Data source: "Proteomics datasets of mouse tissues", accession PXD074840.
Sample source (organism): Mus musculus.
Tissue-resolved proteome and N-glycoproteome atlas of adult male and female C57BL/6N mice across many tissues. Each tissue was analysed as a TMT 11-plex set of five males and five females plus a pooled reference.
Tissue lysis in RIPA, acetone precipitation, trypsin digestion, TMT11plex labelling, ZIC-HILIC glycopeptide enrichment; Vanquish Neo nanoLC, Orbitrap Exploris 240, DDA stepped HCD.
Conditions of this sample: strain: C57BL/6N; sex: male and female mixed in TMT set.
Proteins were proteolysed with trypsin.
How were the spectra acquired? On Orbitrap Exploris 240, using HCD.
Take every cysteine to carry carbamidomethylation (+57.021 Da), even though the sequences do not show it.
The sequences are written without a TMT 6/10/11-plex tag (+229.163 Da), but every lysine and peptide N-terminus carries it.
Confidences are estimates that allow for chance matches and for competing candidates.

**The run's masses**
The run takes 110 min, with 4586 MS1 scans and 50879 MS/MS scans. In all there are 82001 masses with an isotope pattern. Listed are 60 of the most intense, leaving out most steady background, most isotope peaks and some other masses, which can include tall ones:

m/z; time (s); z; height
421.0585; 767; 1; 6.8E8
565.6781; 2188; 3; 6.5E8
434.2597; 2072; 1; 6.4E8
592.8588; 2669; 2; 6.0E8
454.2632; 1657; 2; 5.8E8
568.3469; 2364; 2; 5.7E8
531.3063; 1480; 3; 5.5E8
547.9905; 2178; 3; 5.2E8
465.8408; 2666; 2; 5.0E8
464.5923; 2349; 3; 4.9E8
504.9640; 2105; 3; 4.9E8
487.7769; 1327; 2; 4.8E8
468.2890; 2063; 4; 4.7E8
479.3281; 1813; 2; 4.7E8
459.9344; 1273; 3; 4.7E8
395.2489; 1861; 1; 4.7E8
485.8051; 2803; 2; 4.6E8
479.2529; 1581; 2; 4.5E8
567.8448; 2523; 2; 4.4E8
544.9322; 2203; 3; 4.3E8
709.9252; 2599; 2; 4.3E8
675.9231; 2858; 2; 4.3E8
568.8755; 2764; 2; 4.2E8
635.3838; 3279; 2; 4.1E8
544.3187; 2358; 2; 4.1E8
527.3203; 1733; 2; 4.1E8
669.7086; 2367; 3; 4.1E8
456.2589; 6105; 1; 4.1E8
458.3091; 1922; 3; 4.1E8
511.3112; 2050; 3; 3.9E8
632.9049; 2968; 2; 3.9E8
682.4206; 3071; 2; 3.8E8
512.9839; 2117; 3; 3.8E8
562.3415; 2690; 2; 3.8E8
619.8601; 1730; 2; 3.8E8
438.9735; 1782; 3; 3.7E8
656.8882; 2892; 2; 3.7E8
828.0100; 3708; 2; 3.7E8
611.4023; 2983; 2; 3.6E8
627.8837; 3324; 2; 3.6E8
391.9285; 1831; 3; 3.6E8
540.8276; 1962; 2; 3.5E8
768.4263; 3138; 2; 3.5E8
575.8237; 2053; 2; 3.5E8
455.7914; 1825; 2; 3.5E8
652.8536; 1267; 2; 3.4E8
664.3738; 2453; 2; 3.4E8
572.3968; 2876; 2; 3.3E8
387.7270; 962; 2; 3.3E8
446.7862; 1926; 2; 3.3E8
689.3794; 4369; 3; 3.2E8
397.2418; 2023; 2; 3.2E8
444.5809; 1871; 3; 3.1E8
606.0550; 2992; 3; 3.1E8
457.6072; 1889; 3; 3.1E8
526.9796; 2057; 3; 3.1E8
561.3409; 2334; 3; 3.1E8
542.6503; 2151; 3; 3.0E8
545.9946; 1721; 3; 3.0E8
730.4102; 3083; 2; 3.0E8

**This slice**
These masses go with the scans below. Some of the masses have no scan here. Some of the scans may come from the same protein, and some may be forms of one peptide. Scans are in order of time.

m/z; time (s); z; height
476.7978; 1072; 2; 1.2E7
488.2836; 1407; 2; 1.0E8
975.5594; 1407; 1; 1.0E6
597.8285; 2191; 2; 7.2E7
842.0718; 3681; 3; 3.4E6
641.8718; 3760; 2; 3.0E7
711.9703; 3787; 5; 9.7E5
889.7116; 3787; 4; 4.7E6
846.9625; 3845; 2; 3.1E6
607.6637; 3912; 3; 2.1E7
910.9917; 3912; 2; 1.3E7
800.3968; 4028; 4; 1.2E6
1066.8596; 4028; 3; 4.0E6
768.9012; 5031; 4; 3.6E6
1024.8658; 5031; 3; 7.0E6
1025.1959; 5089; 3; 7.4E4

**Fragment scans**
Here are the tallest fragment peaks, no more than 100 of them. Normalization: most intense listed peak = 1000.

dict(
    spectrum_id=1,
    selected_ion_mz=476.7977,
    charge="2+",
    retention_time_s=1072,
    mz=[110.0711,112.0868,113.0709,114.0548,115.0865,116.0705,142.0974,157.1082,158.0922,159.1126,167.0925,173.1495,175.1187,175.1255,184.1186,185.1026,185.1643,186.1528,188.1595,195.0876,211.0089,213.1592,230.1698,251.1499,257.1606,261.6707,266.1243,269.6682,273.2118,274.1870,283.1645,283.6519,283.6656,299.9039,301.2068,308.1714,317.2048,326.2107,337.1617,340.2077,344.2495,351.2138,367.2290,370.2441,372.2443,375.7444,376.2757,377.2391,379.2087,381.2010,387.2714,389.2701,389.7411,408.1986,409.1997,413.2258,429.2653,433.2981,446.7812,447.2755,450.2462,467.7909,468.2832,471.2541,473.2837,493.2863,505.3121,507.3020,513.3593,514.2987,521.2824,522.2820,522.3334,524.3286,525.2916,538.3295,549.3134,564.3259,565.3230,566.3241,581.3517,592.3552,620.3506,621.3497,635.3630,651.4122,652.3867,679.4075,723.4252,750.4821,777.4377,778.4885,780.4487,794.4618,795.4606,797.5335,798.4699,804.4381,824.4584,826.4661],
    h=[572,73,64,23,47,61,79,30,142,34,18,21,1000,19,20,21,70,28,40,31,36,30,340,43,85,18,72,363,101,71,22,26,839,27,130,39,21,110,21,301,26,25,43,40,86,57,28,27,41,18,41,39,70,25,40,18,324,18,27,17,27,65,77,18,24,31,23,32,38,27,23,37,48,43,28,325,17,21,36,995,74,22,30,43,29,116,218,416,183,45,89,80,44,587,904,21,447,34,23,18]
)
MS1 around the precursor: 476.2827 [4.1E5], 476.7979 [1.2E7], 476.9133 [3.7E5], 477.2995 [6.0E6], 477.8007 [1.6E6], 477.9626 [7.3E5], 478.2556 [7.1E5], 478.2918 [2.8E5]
Ranking:
* AAGHLVR	99%
From: Sarcosine dehydrogenase, mitochondrial (Sardh, Q99LB7) (or a close relative)
Fragment matches: 110.0711: imm H; 112.0868: imm R-NH3; 157.1082: y1-H2O+; 158.0922: y1-NH3+; 167.0925: int GH-CO; 175.1187: y1+; 185.1643: int LV-CO; 195.0876: int GH; 213.1592: int LV; 230.1698: tag ion; 251.1499: int HL; 257.1606: y2-NH3+; 266.1243: int AGH; 273.2118: a1+; 274.1870: y2+; 283.6656: b4++; 301.2068: b1+; 308.1714: int GHL; 340.2077: b5++; 344.2495: a2+; 370.2441: y3-NH3+; 372.2443: b2+; 379.2087: int AGHL; 387.2714: y3+; 389.7411: b6++; 429.2653: b3+; 467.7909: precursor-H2O++; 468.2832: precursor-NH3++; 507.3020: y4-NH3+; 524.3286: y4+; 538.3295: a4+; 564.3259: y5-NH3+; 566.3241: b4+; 581.3517: y5+; 635.3630: y6-NH3+; 651.4122: a5+; 652.3867: y6+; 679.4075: b5+

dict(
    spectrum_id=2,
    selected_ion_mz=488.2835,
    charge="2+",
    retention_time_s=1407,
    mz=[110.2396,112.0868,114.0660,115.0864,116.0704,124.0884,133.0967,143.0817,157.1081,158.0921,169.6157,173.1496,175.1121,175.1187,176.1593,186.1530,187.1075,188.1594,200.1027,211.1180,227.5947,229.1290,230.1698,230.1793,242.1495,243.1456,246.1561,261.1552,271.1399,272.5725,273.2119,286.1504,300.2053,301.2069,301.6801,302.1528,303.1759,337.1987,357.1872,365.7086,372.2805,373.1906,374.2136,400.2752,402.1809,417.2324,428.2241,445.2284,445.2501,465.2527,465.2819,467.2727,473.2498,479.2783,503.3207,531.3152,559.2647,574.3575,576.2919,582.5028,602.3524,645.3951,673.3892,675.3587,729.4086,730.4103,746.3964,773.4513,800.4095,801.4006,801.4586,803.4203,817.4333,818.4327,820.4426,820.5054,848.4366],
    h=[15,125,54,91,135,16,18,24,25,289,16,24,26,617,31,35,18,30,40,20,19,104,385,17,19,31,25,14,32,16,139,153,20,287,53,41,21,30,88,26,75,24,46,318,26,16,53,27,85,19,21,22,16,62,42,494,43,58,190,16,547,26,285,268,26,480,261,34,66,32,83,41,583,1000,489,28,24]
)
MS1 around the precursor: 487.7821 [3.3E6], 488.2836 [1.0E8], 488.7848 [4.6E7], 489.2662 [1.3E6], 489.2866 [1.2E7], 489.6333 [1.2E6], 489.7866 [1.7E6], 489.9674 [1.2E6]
Ranking:
* AVMAAGAR	99%
From: Sarcosine dehydrogenase, mitochondrial (Sardh, Q99LB7)
Fragment matches: 112.0868: imm R-NH3; 115.0864: int AA-CO; 143.0817: int AA; 157.1081: y1-H2O+; 158.0921: y1-NH3+; 175.1187: y1+; 200.1027: int AAG; 229.1290: y2-NH3+; 230.1698: tag ion; 246.1561: y2+; 271.1399: int AAGA; 273.2119: a1+; 286.1504: y3-NH3+; 301.2069: b1+; 302.1528: int VMA; 303.1759: y3+; 357.1872: y4-NH3+; 372.2805: a2+; 373.1906: int VMAA; 374.2136: y4+; 400.2752: b2+; 428.2241: y5-NH3+; 445.2501: y5+; 479.2783: precursor-H2O++; 503.3207: a3+; 531.3152: b3+; 559.2647: y6-NH3+; 574.3575: a4+; 576.2919: y6+; 602.3524: b4+; 645.3951: a5+; 673.3892: b5+; 675.3587: y7+; 730.4103: b6+

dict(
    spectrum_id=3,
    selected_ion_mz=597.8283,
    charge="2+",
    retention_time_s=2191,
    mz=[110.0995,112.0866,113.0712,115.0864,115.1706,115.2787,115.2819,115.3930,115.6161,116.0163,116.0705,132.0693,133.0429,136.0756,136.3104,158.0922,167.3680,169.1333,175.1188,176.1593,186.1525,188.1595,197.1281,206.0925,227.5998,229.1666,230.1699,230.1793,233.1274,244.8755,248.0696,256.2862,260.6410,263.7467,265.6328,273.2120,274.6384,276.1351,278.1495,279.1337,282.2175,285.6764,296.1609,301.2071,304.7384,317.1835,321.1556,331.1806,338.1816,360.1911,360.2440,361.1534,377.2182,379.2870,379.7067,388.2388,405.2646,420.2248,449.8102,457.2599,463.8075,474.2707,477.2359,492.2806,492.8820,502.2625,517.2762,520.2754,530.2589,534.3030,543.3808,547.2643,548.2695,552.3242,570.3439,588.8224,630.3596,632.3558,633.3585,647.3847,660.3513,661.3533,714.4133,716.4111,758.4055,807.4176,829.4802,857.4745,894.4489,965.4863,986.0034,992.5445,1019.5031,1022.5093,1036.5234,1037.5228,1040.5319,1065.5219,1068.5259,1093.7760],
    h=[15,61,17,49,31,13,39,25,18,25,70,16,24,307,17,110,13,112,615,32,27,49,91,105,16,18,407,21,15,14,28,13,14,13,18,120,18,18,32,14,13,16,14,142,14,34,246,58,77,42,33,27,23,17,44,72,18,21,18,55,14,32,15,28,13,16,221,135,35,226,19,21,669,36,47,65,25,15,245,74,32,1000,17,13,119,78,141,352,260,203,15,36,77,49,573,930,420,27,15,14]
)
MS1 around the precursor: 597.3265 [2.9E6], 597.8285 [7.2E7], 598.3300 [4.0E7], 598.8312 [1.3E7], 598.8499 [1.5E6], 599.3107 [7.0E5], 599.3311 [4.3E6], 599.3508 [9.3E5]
Ranking:
* ASCLPVYR	99%
From: Sarcosine dehydrogenase, mitochondrial (Sardh, Q99LB7)
Fragment matches: 112.0866: imm R-NH3; 133.0429: imm C(cam); 136.0756: imm Y; 158.0922: y1-NH3+; 169.1333: int PV-CO; 175.1188: y1+; 197.1281: int PV; 230.1699: tag ion; 248.0696: int SC; 273.2120: a1+; 301.2071: b1+; 321.1556: y2-NH3+; 338.1816: y2+; 360.1911: int PVY; 360.2440: a2+; 361.1534: int SCL; 388.2388: b2+; 420.2248: y3-NH3+; 517.2762: y4-NH3+; 520.2754: a3+; 530.2589: b3-H2O+; 534.3030: y4+; 548.2695: b3+; 588.8224: precursor-H2O++; 630.3596: y5-NH3+; 633.3585: a4+; 647.3847: y5+; 661.3533: b4+; 758.4055: b5+; 807.4176: y6+; 829.4802: a6+; 857.4745: b6+; 894.4489: y7+

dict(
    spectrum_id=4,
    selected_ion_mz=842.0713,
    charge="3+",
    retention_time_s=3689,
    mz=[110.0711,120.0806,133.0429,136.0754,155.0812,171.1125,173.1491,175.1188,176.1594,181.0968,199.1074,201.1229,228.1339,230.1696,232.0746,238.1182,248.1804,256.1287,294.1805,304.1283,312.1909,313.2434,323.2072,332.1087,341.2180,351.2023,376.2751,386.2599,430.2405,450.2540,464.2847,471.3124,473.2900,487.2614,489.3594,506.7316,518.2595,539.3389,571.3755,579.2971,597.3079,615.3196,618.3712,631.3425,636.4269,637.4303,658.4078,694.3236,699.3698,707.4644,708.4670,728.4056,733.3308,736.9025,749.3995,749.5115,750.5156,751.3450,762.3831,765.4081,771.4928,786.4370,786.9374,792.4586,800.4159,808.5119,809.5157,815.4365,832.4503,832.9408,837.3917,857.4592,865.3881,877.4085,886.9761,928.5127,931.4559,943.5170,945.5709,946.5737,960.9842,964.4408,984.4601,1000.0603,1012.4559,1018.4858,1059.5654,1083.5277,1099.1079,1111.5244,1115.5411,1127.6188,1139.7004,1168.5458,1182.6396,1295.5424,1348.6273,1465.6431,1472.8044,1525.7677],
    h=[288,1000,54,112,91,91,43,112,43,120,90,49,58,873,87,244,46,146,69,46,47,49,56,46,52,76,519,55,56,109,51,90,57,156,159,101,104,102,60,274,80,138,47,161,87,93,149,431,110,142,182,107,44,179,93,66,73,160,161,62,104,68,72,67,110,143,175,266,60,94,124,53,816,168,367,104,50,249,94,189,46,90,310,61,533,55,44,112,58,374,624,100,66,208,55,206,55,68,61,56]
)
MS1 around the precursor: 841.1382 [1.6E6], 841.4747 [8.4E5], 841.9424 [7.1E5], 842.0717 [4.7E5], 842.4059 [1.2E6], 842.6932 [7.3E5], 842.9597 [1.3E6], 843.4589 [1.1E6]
Ranking:
* CQLMDSSEDLGMLSIQGPASR	90%
From: Sarcosine dehydrogenase, mitochondrial (Sardh, Q99LB7)
Fragment matches: 133.0429: imm C(cam); 175.1188: y1+; 230.1696: tag ion; 430.2405: y4+; 487.2614: y5+; 518.2595: b2+; 597.3079: y6-H2O+; 615.3196: y6+; 631.3425: b3+; 728.4056: y7+; 762.3831: b4+; 815.4365: y8+; 877.4085: b5+; 928.5127: y9+; 964.4408: b6+; 1059.5654: y10+; 1295.5424: b9+; 1465.6431: b11+

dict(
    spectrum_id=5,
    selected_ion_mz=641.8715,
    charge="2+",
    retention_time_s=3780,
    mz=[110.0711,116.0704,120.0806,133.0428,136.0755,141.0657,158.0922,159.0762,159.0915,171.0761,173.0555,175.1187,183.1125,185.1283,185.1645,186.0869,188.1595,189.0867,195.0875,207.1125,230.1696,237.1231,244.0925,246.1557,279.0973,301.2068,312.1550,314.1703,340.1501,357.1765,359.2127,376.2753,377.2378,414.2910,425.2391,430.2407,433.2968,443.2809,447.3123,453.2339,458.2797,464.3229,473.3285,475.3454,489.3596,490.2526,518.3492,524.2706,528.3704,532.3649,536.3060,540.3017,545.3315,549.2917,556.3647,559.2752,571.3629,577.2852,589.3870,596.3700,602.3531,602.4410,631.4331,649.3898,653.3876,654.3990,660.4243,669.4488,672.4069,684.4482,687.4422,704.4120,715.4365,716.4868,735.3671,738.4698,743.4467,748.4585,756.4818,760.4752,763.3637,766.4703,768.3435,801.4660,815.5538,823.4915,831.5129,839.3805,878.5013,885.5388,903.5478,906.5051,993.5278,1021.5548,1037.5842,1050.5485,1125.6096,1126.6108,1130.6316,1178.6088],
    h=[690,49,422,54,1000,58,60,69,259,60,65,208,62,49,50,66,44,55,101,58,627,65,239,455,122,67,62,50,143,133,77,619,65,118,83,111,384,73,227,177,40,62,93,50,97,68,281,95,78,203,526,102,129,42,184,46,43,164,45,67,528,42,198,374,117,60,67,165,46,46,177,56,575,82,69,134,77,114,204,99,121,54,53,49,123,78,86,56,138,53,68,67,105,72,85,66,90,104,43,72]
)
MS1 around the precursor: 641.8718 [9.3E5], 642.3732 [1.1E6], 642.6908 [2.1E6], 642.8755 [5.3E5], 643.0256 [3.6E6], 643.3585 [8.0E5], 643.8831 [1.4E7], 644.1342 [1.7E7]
Ranking:
* FYLLGVDAR	99%
From: Sarcosine dehydrogenase, mitochondrial (Sardh, Q99LB7)
Fragment matches: 120.0806: imm F; 136.0755: imm Y; 158.0922: y1-NH3+; 175.1187: y1+; 230.1696: tag ion; 246.1557: y2+; 377.2378: b1+; 540.3017: b2+; 653.3876: b3+; 738.4698: a4+; 743.4467: y7+; 748.4585: b4-H2O+; 766.4703: b4+; 823.4915: b5+; 906.5051: y8+; 1037.5842: b7+

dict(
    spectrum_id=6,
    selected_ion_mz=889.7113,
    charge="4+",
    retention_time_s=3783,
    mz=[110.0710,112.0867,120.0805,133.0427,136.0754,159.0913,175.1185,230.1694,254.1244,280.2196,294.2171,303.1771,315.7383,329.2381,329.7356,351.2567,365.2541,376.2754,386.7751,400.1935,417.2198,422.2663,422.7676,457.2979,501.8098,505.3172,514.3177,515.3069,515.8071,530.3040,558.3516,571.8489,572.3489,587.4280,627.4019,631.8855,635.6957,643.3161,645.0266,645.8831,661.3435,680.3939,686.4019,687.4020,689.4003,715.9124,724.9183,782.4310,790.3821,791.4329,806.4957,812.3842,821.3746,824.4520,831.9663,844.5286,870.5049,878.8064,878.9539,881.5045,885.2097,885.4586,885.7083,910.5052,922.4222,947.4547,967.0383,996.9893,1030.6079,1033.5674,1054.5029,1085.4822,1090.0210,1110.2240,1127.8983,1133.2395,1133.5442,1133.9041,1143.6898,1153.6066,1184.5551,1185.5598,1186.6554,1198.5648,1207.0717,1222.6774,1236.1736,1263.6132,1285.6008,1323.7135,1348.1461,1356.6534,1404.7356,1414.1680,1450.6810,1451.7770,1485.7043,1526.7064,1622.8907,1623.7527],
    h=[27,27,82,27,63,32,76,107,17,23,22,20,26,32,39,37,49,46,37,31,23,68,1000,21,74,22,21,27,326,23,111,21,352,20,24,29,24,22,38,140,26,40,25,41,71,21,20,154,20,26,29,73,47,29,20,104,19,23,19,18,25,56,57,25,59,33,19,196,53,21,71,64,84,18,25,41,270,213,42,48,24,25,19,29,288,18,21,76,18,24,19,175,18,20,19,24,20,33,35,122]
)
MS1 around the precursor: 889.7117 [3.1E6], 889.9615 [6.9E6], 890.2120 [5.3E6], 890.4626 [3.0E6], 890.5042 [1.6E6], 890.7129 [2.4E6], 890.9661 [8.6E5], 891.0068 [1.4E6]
Ranking:
* KAADWLFSADVNRPPGSTVYTCMLNQR	99%
From: Sarcosine dehydrogenase, mitochondrial (Sardh, Q99LB7)
Fragment matches: 112.0867: imm R-NH3; 120.0805: imm F; 133.0427: imm C(cam); 136.0754: imm Y; 159.0913: imm W; 175.1185: y1+; 230.1694: tag ion; 294.2171: b1++; 303.1771: y2+; 329.7356: b2++; 365.2541: b3++; 400.1935: y3-NH3+; 417.2198: y3+; 422.7676: b4++; 515.8071: b5++; 530.3040: y4+; 572.3489: b6++; 587.4280: b1+; 645.0266: b13+++; 645.8831: b7++; 661.3435: y5+; 680.3939: b8-H2O++; 689.4003: b8++; 715.9124: b9-H2O++; 724.9183: b9++; 782.4310: b10++; 791.4329: b18+++; 812.3842: y14++; 821.3746: y6+; 824.4520: b19+++; 831.9663: b11++; 844.5286: b4+; 878.8064: b20+++; 885.2097: precursor-H2O++++; 885.4586: precursor-NH3++++; 885.7083: precursor-NH3++++ iso1; 922.4222: y7+; 947.4547: y16++; 967.0383: b13++; 996.9893: y17++; 1030.6079: b5+; 1054.5029: y18++; 1085.4822: y8+; 1090.0210: y19++; 1127.8983: b26+++; 1133.5442: y20++; 1143.6898: b6+; 1184.5551: y9+; 1185.5598: y9+ iso1; 1198.5648: y21-NH3++; 1207.0717: y21++; 1236.1736: b19++; 1263.6132: y22++; 1285.6008: y10+; 1348.1461: y23-NH3++; 1356.6534: y23++; 1414.1680: y24++; 1526.7064: y13+; 1623.7527: y14+
Probably co-isolated: VQGIGWYLEEK, charge 2, m/z 890.50; its peaks: 376.2754: y1+; 457.2979: b2+; 505.3172: y2+; 514.3177: b3+; 627.4019: b4+; 870.5049: b6+; 910.5052: y5+; 1033.5674: b7+; 1153.6066: y7+; 1323.7135: y9+; 1404.7356: b10+; 1451.7770: y10+

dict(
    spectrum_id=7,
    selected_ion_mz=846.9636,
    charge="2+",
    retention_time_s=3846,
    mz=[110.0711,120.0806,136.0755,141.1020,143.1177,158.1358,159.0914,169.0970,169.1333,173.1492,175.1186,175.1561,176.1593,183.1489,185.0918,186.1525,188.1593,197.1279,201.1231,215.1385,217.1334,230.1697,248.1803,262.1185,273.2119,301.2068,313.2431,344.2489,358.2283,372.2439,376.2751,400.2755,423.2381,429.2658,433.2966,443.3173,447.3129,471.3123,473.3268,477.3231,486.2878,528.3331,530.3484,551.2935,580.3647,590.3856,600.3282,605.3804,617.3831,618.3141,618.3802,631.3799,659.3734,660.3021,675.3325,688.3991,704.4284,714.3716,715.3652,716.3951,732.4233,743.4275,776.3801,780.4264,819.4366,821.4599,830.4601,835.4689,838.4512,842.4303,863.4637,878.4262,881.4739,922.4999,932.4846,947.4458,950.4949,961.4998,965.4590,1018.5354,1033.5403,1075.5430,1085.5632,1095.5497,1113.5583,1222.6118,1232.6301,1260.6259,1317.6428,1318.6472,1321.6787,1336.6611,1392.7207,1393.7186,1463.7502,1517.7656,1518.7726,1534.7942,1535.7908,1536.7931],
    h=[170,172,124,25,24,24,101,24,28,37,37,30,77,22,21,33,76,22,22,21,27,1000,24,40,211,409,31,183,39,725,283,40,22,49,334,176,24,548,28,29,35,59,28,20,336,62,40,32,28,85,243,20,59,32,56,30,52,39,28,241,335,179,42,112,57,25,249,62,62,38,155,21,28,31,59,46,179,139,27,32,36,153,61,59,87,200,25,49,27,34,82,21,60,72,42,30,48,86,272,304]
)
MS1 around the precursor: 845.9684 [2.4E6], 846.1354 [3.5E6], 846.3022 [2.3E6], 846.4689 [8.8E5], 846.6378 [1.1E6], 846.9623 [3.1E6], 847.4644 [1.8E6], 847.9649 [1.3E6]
Ranking:
* AAVFNMSYFGK	99%
From: Sarcosine dehydrogenase, mitochondrial (Sardh, Q99LB7)
Fragment matches: 120.0806: imm F; 136.0755: imm Y; 230.1697: tag ion; 262.1185: int FN; 273.2119: a1+; 301.2068: b1+; 344.2489: a2+; 372.2439: b2+; 376.2751: y1+; 433.2966: y2+; 443.3173: a3+; 471.3123: b3+; 580.3647: y3+; 590.3856: a4+; 618.3802: b4+; 704.4284: a5+; 732.4233: b5+; 743.4275: y4+; 830.4601: y5+; 835.4689: a6+; 838.4512: precursor-NH3++; 863.4637: b6+; 922.4999: a7+; 932.4846: b7-H2O+; 950.4949: b7+; 961.4998: y6+; 1075.5430: y7+; 1085.5632: a8+; 1095.5497: b8-H2O+; 1113.5583: b8+; 1222.6118: y8+; 1232.6301: a9+; 1260.6259: b9+; 1317.6428: b10+; 1318.6472: b10+ iso1; 1321.6787: y9+; 1392.7207: y10+; 1393.7186: y10+ iso1

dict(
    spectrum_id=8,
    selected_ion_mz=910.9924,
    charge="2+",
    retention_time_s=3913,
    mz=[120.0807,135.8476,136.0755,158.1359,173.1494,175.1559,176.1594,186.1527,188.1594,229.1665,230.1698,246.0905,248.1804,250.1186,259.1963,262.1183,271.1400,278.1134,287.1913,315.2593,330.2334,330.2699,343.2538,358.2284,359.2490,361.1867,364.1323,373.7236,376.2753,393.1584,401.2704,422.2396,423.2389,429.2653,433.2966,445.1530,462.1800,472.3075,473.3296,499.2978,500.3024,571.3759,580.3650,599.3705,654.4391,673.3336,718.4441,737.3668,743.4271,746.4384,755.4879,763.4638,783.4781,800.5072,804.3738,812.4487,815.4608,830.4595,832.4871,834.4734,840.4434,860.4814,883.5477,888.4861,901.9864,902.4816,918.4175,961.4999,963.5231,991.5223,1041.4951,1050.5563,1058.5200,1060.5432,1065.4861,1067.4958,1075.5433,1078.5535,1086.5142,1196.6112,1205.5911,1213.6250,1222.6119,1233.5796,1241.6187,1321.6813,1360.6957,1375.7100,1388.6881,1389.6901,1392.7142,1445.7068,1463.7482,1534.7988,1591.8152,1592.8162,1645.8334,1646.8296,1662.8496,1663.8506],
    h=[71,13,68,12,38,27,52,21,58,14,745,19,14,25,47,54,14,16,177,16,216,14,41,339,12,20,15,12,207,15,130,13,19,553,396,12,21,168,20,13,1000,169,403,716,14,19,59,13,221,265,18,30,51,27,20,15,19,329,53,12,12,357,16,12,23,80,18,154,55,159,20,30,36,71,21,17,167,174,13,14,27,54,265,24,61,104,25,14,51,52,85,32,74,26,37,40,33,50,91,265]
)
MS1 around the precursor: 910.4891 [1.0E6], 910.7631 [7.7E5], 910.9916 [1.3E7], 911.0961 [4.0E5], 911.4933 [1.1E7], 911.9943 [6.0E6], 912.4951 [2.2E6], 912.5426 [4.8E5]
Relative to scan 7, the neutral mass is about 128.06 Da heavier. Shared peaks include scan 7's y3+, y4+, y5+, y6+, y7+, y8+, y9+ and y10+. Moved by the same mass: scan 7's b1+ to 429.2653 (b3+ here), b2+ to 500.3024 (b4+ here), b3+ to 599.3705 (b5+ here), b4+ to 746.4384 (b6+ here), b5+ to 860.4814 (b7+ here).
Ranking:
* GAAAVFNMSYFGK	99%
From: Sarcosine dehydrogenase, mitochondrial (Sardh, Q99LB7)
Fragment matches: 120.0807: imm F; 136.0755: imm Y; 230.1698: tag ion; 246.0905: int NM; 259.1963: a1+; 262.1183: int FN; 287.1913: b1+; 330.2334: a2+; 358.2284: b2+; 359.2490: y1-NH3+; 361.1867: int VFN; 376.2753: y1+; 393.1584: int FNM; 401.2704: a3+; 429.2653: b3+; 433.2966: y2+; 472.3075: a4+; 500.3024: b4+; 571.3759: a5+; 580.3650: y3+; 599.3705: b5+; 718.4441: a6+; 743.4271: y4+; 746.4384: b6+; 812.4487: y5-H2O+; 830.4595: y5+; 832.4871: a7+; 860.4814: b7+; 901.9864: precursor-H2O++; 902.4816: precursor-NH3++; 961.4999: y6+; 963.5231: a8+; 991.5223: b8+; 1050.5563: a9+; 1058.5200: y7-NH3+; 1060.5432: b9-H2O+; 1075.5433: y7+; 1078.5535: b9+; 1205.5911: y8-NH3+; 1213.6250: a10+; 1222.6119: y8+; 1241.6187: b10+; 1321.6813: y9+; 1360.6957: a11+; 1388.6881: b11+; 1389.6901: b11+ iso1; 1392.7142: y10+; 1445.7068: b12+; 1463.7482: y11+; 1534.7988: y12+

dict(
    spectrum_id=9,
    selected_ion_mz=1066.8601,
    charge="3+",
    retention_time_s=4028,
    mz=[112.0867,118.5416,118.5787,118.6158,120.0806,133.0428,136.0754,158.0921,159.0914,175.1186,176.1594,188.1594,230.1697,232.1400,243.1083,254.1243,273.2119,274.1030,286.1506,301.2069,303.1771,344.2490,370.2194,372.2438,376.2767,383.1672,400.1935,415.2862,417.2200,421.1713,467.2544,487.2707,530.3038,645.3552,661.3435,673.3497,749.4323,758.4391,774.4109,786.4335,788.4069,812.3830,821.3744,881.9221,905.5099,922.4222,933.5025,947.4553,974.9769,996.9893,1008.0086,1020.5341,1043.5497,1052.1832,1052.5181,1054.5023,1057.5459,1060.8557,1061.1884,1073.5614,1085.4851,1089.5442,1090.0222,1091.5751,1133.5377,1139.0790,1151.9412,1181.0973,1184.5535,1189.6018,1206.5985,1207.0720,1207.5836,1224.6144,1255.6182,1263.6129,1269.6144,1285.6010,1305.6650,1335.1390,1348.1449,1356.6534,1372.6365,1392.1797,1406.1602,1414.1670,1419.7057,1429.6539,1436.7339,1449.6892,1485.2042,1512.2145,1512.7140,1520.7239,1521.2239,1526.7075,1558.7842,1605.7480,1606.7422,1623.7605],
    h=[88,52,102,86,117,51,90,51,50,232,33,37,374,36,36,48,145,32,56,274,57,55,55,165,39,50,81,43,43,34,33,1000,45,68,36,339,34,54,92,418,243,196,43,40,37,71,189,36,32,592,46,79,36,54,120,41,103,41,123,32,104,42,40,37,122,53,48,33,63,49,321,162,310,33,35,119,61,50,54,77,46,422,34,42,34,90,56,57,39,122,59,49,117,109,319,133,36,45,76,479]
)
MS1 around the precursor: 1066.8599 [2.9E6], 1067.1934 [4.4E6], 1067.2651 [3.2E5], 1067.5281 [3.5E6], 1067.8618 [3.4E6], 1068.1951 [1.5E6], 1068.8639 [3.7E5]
Compared with scan 6, this peptide measures about 357.26 Da lighter. The peaks in common include that scan's y17++, y18++, y19++, y20++, y21++, y22++, y23++ and y24++. Shifted by that mass, divided by the ion's charge: scan 6's b4+ to 487.2707 (b3+ here), b5+ to 673.3497 (b4+ here), b6+ to 786.4335 (b5+ here), b13++ to 788.4069 (b12++ here), b19++ to 1057.5459 (b18++ here).
Ranking:
* AADWLFSADVNRPPGSTVYTCMLNQR	99%
From: Sarcosine dehydrogenase, mitochondrial (Sardh, Q99LB7)
Fragment matches: 112.0867: imm R-NH3; 120.0806: imm F; 133.0428: imm C(cam); 136.0754: imm Y; 158.0921: y1-NH3+; 159.0914: imm W; 175.1186: y1+; 230.1697: tag ion; 243.1083: int NQ; 273.2119: a1+; 274.1030: int SAD; 286.1506: y2-NH3+; 301.2069: b1+; 303.1771: y2+; 344.2490: a2+; 370.2194: int VNR; 372.2438: b2+; 400.1935: y3-NH3+; 417.2200: y3+; 421.1713: int FSAD; 487.2707: b3+; 530.3038: y4+; 645.3552: a4+; 661.3435: y5+; 673.3497: b4+; 758.4391: a5+; 786.4335: b5+; 788.4069: b12++; 812.3830: y14++; 821.3744: y6+; 881.9221: y15-NH3++; 905.5099: a6+; 922.4222: y7+; 933.5025: b6+; 947.4553: y16++; 996.9893: y17++; 1008.0086: b17++; 1020.5341: b7+; 1054.5023: y18++; 1057.5459: b18++; 1060.8557: precursor-H2O+++; 1061.1884: precursor-NH3+++; 1073.5614: b8-H2O+; 1085.4851: y8+; 1090.0222: y19++; 1091.5751: b8+; 1133.5377: y20++; 1139.0790: b19++; 1181.0973: b20-NH3++; 1184.5535: y9+; 1189.6018: b20++; 1206.5985: b9+; 1207.0720: y21++; 1207.5836: y21++ iso1; 1263.6129: y22++; 1269.6144: b21++; 1285.6010: y10+; 1305.6650: b10+; 1335.1390: b22++; 1348.1449: y23-NH3++; 1356.6534: y23++; 1372.6365: y11+; 1414.1670: y24++; 1419.7057: b11+; 1429.6539: y12+; 1449.6892: y25++; 1526.7075: y13+; 1558.7842: b12-NH3+; 1605.7480: y14-H2O+; 1606.7422: y14-NH3+; 1623.7605: y14+

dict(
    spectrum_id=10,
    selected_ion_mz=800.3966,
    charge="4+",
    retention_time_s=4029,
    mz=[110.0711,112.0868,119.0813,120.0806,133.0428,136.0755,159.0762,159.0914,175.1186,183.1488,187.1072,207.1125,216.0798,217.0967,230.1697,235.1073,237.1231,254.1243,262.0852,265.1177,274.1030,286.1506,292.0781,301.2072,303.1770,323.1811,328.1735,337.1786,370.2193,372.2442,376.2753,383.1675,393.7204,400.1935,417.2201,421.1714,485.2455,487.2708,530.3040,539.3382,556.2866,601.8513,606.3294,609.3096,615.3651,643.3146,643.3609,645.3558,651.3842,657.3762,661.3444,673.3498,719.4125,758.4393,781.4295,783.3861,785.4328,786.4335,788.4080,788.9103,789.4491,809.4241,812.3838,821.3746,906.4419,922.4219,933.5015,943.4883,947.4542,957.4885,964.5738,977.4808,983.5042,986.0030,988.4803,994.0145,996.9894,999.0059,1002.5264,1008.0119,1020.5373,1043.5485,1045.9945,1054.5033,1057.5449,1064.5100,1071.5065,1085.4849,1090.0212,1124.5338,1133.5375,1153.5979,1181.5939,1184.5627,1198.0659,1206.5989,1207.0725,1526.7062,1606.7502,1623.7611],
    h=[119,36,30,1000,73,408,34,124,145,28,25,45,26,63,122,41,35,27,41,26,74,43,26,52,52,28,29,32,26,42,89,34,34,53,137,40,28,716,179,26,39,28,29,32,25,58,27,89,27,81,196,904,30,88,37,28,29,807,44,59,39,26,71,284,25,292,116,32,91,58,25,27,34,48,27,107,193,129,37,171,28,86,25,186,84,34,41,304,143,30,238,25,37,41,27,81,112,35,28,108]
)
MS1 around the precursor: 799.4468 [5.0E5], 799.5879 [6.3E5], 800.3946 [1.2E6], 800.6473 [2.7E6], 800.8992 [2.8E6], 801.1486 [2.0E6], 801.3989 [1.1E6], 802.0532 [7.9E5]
The same neutral mass as scan 9, at another charge and at about the same time. Shared peaks include that scan's y14+, y14++, y16++, y17++, y18++, y19++, y20++ and y21++.
Ranking:
* AADWLFSADVNRPPGSTVYTCMLNQR	99%
From: Sarcosine dehydrogenase, mitochondrial (Sardh, Q99LB7)
Fragment matches: 112.0868: imm R-NH3; 120.0806: imm F; 133.0428: imm C(cam); 136.0755: imm Y; 159.0762: int SA; 159.0914: imm W; 175.1186: y1+; 207.1125: int FS-CO; 217.0967: int FS-H2O; 230.1697: tag ion; 235.1073: int FS; 237.1231: int YT-CO; 262.0852: int TC; 265.1177: int YT; 274.1030: int SAD; 286.1506: y2-NH3+; 292.0781: int CM; 301.2072: b1+; 303.1770: y2+; 370.2193: int VNR; 372.2442: b2+; 400.1935: y3-NH3+; 417.2201: y3+; 421.1714: int FSAD; 485.2455: int DVNR; 487.2708: b3+; 530.3040: y4+; 645.3558: a4+; 661.3444: y5+; 673.3498: b4+; 758.4393: a5+; 786.4335: b5+; 788.4080: b12++; 788.9103: b12++ iso1; 812.3838: y14++; 821.3746: y6+; 922.4219: y7+; 933.5015: b6+; 947.4542: y16++; 957.4885: b16++; 988.4803: y17-NH3++; 996.9894: y17++; 999.0059: b17-H2O++; 1002.5264: b7-H2O+; 1008.0119: b17++; 1020.5373: b7+; 1045.9945: y18-NH3++; 1054.5033: y18++; 1057.5449: b18++; 1085.4849: y8+; 1090.0212: y19++; 1124.5338: y20-H2O++; 1133.5375: y20++; 1184.5627: y9+; 1198.0659: y21-H2O++; 1206.5989: b9+; 1207.0725: y21++; 1526.7062: y13+; 1623.7611: y14+

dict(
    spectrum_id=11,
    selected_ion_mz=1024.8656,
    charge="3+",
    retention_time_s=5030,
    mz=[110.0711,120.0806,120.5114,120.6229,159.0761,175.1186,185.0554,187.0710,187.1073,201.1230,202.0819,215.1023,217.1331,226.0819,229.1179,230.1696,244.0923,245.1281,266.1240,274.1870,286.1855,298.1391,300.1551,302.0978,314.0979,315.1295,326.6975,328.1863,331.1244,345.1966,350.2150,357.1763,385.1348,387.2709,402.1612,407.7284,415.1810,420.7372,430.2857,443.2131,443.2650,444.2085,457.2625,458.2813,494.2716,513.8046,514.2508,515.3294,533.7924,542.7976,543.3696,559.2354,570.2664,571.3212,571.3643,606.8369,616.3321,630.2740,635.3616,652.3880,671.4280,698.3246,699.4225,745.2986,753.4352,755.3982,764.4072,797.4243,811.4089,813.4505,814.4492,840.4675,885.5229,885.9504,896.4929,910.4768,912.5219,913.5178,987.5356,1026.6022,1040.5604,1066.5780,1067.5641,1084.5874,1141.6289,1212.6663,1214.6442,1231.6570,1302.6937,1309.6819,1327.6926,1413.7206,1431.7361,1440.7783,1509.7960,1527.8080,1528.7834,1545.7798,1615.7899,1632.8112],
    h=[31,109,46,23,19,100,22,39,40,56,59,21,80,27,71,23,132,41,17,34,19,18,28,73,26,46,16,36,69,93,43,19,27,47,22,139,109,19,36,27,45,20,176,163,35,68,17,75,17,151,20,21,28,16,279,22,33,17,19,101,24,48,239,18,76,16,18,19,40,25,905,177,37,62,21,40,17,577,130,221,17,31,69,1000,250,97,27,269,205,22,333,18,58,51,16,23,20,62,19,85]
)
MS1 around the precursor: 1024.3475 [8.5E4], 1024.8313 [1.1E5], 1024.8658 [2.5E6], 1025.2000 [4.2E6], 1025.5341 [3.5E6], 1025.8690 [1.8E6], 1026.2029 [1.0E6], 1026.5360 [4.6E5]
Ranking:
* DILQDVLDADLSNEAFPFSTHQLVR	99%
From: Sarcosine dehydrogenase, mitochondrial (Sardh, Q99LB7)
Fragment matches: 110.0711: imm H; 120.0806: imm F; 159.0761: int DA-CO; 175.1186: y1+; 187.0710: int DA; 187.1073: int DV-CO; 201.1230: int LS; 202.0819: int SN; 215.1023: int DV; 217.1331: int FP-CO; 229.1179: int LD; 230.1696: tag ion; 244.0923: int QD; 245.1281: int FP; 266.1240: int HQ; 274.1870: y2+; 300.1551: int LDA; 302.0978: int DAD; 315.1295: int NEA; 326.6975: y5++; 328.1863: int DVL; 331.1244: int SNE; 345.1966: b1+; 357.1763: int LQD; 387.2709: y3+; 402.1612: int SNEA; 415.1810: int LDAD; 420.7372: y7++; 430.2857: a2+; 443.2131: int DVLD; 444.2085: int LSNE; 458.2813: b2+; 494.2716: y8++; 515.3294: y4+; 533.7924: y9-H2O++; 542.7976: y9++; 543.3696: a3+; 570.2664: int PFSTH; 571.3643: b3+; 616.3321: y10++; 635.3616: y5-NH3+; 652.3880: y5+; 671.4280: a4+; 698.3246: int PFSTHQ; 699.4225: b4+; 753.4352: y6+; 797.4243: b5-NH3+; 814.4492: b5+; 840.4675: y7+; 885.5229: a6+; 896.4929: b6-NH3+; 913.5178: b6+; 987.5356: y8+; 1026.6022: b7+; 1066.5780: y9-H2O+; 1067.5641: y9-NH3+; 1084.5874: y9+; 1141.6289: b8+; 1212.6663: b9+; 1231.6570: y10+; 1302.6937: y11+; 1309.6819: b10-H2O+; 1327.6926: b10+; 1413.7206: y12-H2O+; 1431.7361: y12+; 1440.7783: b11+; 1509.7960: b12-H2O+; 1527.8080: b12+; 1545.7798: y13+; 1615.7899: y14-NH3+; 1632.8112: y14+

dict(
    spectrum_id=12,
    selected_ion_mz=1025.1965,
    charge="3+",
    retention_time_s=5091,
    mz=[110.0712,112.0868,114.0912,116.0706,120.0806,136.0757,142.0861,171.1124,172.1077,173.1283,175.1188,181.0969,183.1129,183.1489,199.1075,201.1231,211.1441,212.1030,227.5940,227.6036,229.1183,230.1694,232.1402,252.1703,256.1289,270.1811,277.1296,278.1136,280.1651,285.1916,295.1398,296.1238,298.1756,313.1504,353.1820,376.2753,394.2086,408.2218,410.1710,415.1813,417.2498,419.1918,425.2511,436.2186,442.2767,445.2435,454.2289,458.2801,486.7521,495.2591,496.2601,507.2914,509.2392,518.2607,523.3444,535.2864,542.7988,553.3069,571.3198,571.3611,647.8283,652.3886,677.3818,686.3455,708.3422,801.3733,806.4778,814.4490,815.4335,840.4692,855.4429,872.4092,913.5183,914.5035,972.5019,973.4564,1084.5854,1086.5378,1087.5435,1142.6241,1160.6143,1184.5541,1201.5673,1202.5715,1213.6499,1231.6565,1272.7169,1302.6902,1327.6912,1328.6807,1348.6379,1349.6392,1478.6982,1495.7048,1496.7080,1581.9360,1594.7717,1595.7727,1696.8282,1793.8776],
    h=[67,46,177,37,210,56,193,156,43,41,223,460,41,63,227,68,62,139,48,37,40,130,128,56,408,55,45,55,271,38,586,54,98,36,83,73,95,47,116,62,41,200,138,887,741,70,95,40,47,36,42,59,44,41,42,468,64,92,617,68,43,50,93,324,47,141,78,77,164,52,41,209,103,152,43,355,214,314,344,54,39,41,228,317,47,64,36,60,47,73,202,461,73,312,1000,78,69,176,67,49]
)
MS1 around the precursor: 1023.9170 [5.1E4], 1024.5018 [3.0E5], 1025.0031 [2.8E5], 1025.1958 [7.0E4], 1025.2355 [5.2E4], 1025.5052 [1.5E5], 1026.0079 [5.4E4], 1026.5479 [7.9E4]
Against scan 11, the neutral mass is about 0.99 Da heavier. The peaks in common include that scan's b3+, y1+, y5+, y7+, y9+, y9++, y10+ and y11+. Moved by the same mass: that scan's b5+ to 815.4335, b6+ to 914.5035, b8+ to 1142.6241, b9+ to 1213.6499, b10+ to 1328.6807.
Ranking:
* DILQ[Deamidated]DVLDADLSNEAFPFSTHQLVR	85%
From: Sarcosine dehydrogenase, mitochondrial (Sardh, Q99LB7)
Fragment matches: 110.0712: imm H; 112.0868: imm R-NH3; 120.0806: imm F; 175.1188: y1+; 230.1694: tag ion; 458.2801: b2+; 542.7988: y9++; 571.3611: b3+; 652.3886: y5+; 815.4335: b5+; 840.4692: y7+; 914.5035: b6+; 1084.5854: y9+; 1142.6241: b8+; 1213.6499: b9+; 1231.6565: y10+; 1302.6902: y11+; 1328.6807: b10+

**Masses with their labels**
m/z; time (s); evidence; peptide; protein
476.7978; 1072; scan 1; AAGHLVR; Sardh (or a close relative)
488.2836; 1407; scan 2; AVMAAGAR; Sardh
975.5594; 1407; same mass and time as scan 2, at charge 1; AVMAAGAR; Sardh
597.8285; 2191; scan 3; ASCLPVYR; Sardh
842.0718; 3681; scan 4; CQLMDSSEDLGMLSIQGPASR; Sardh
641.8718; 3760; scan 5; FYLLGVDAR; Sardh
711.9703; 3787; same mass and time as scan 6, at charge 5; KAADWLFSADVNRPPGSTVYTCMLNQR; Sardh
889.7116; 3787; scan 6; KAADWLFSADVNRPPGSTVYTCMLNQR; Sardh
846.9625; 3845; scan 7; AAVFNMSYFGK; Sardh
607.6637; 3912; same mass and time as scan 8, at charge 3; GAAAVFNMSYFGK; Sardh
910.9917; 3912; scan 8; GAAAVFNMSYFGK; Sardh
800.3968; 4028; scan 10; AADWLFSADVNRPPGSTVYTCMLNQR; Sardh
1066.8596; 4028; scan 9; AADWLFSADVNRPPGSTVYTCMLNQR; Sardh
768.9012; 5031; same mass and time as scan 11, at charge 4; DILQDVLDADLSNEAFPFSTHQLVR; Sardh
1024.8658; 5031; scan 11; DILQDVLDADLSNEAFPFSTHQLVR; Sardh
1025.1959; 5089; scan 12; DILQ[Deamidated]DVLDADLSNEAFPFSTHQLVR; Sardh

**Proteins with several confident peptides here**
- Scans 1, 2, 3, 4, 5, 6, 7, 8, 9, 10, 11 and 12: 10 peptides of Sarcosine dehydrogenase, mitochondrial (Sardh, Q99LB7). These scans cover residues 567-615, 672-724 and 743-758 of its 919 residues. 1 of the peptides could also come from a close relative.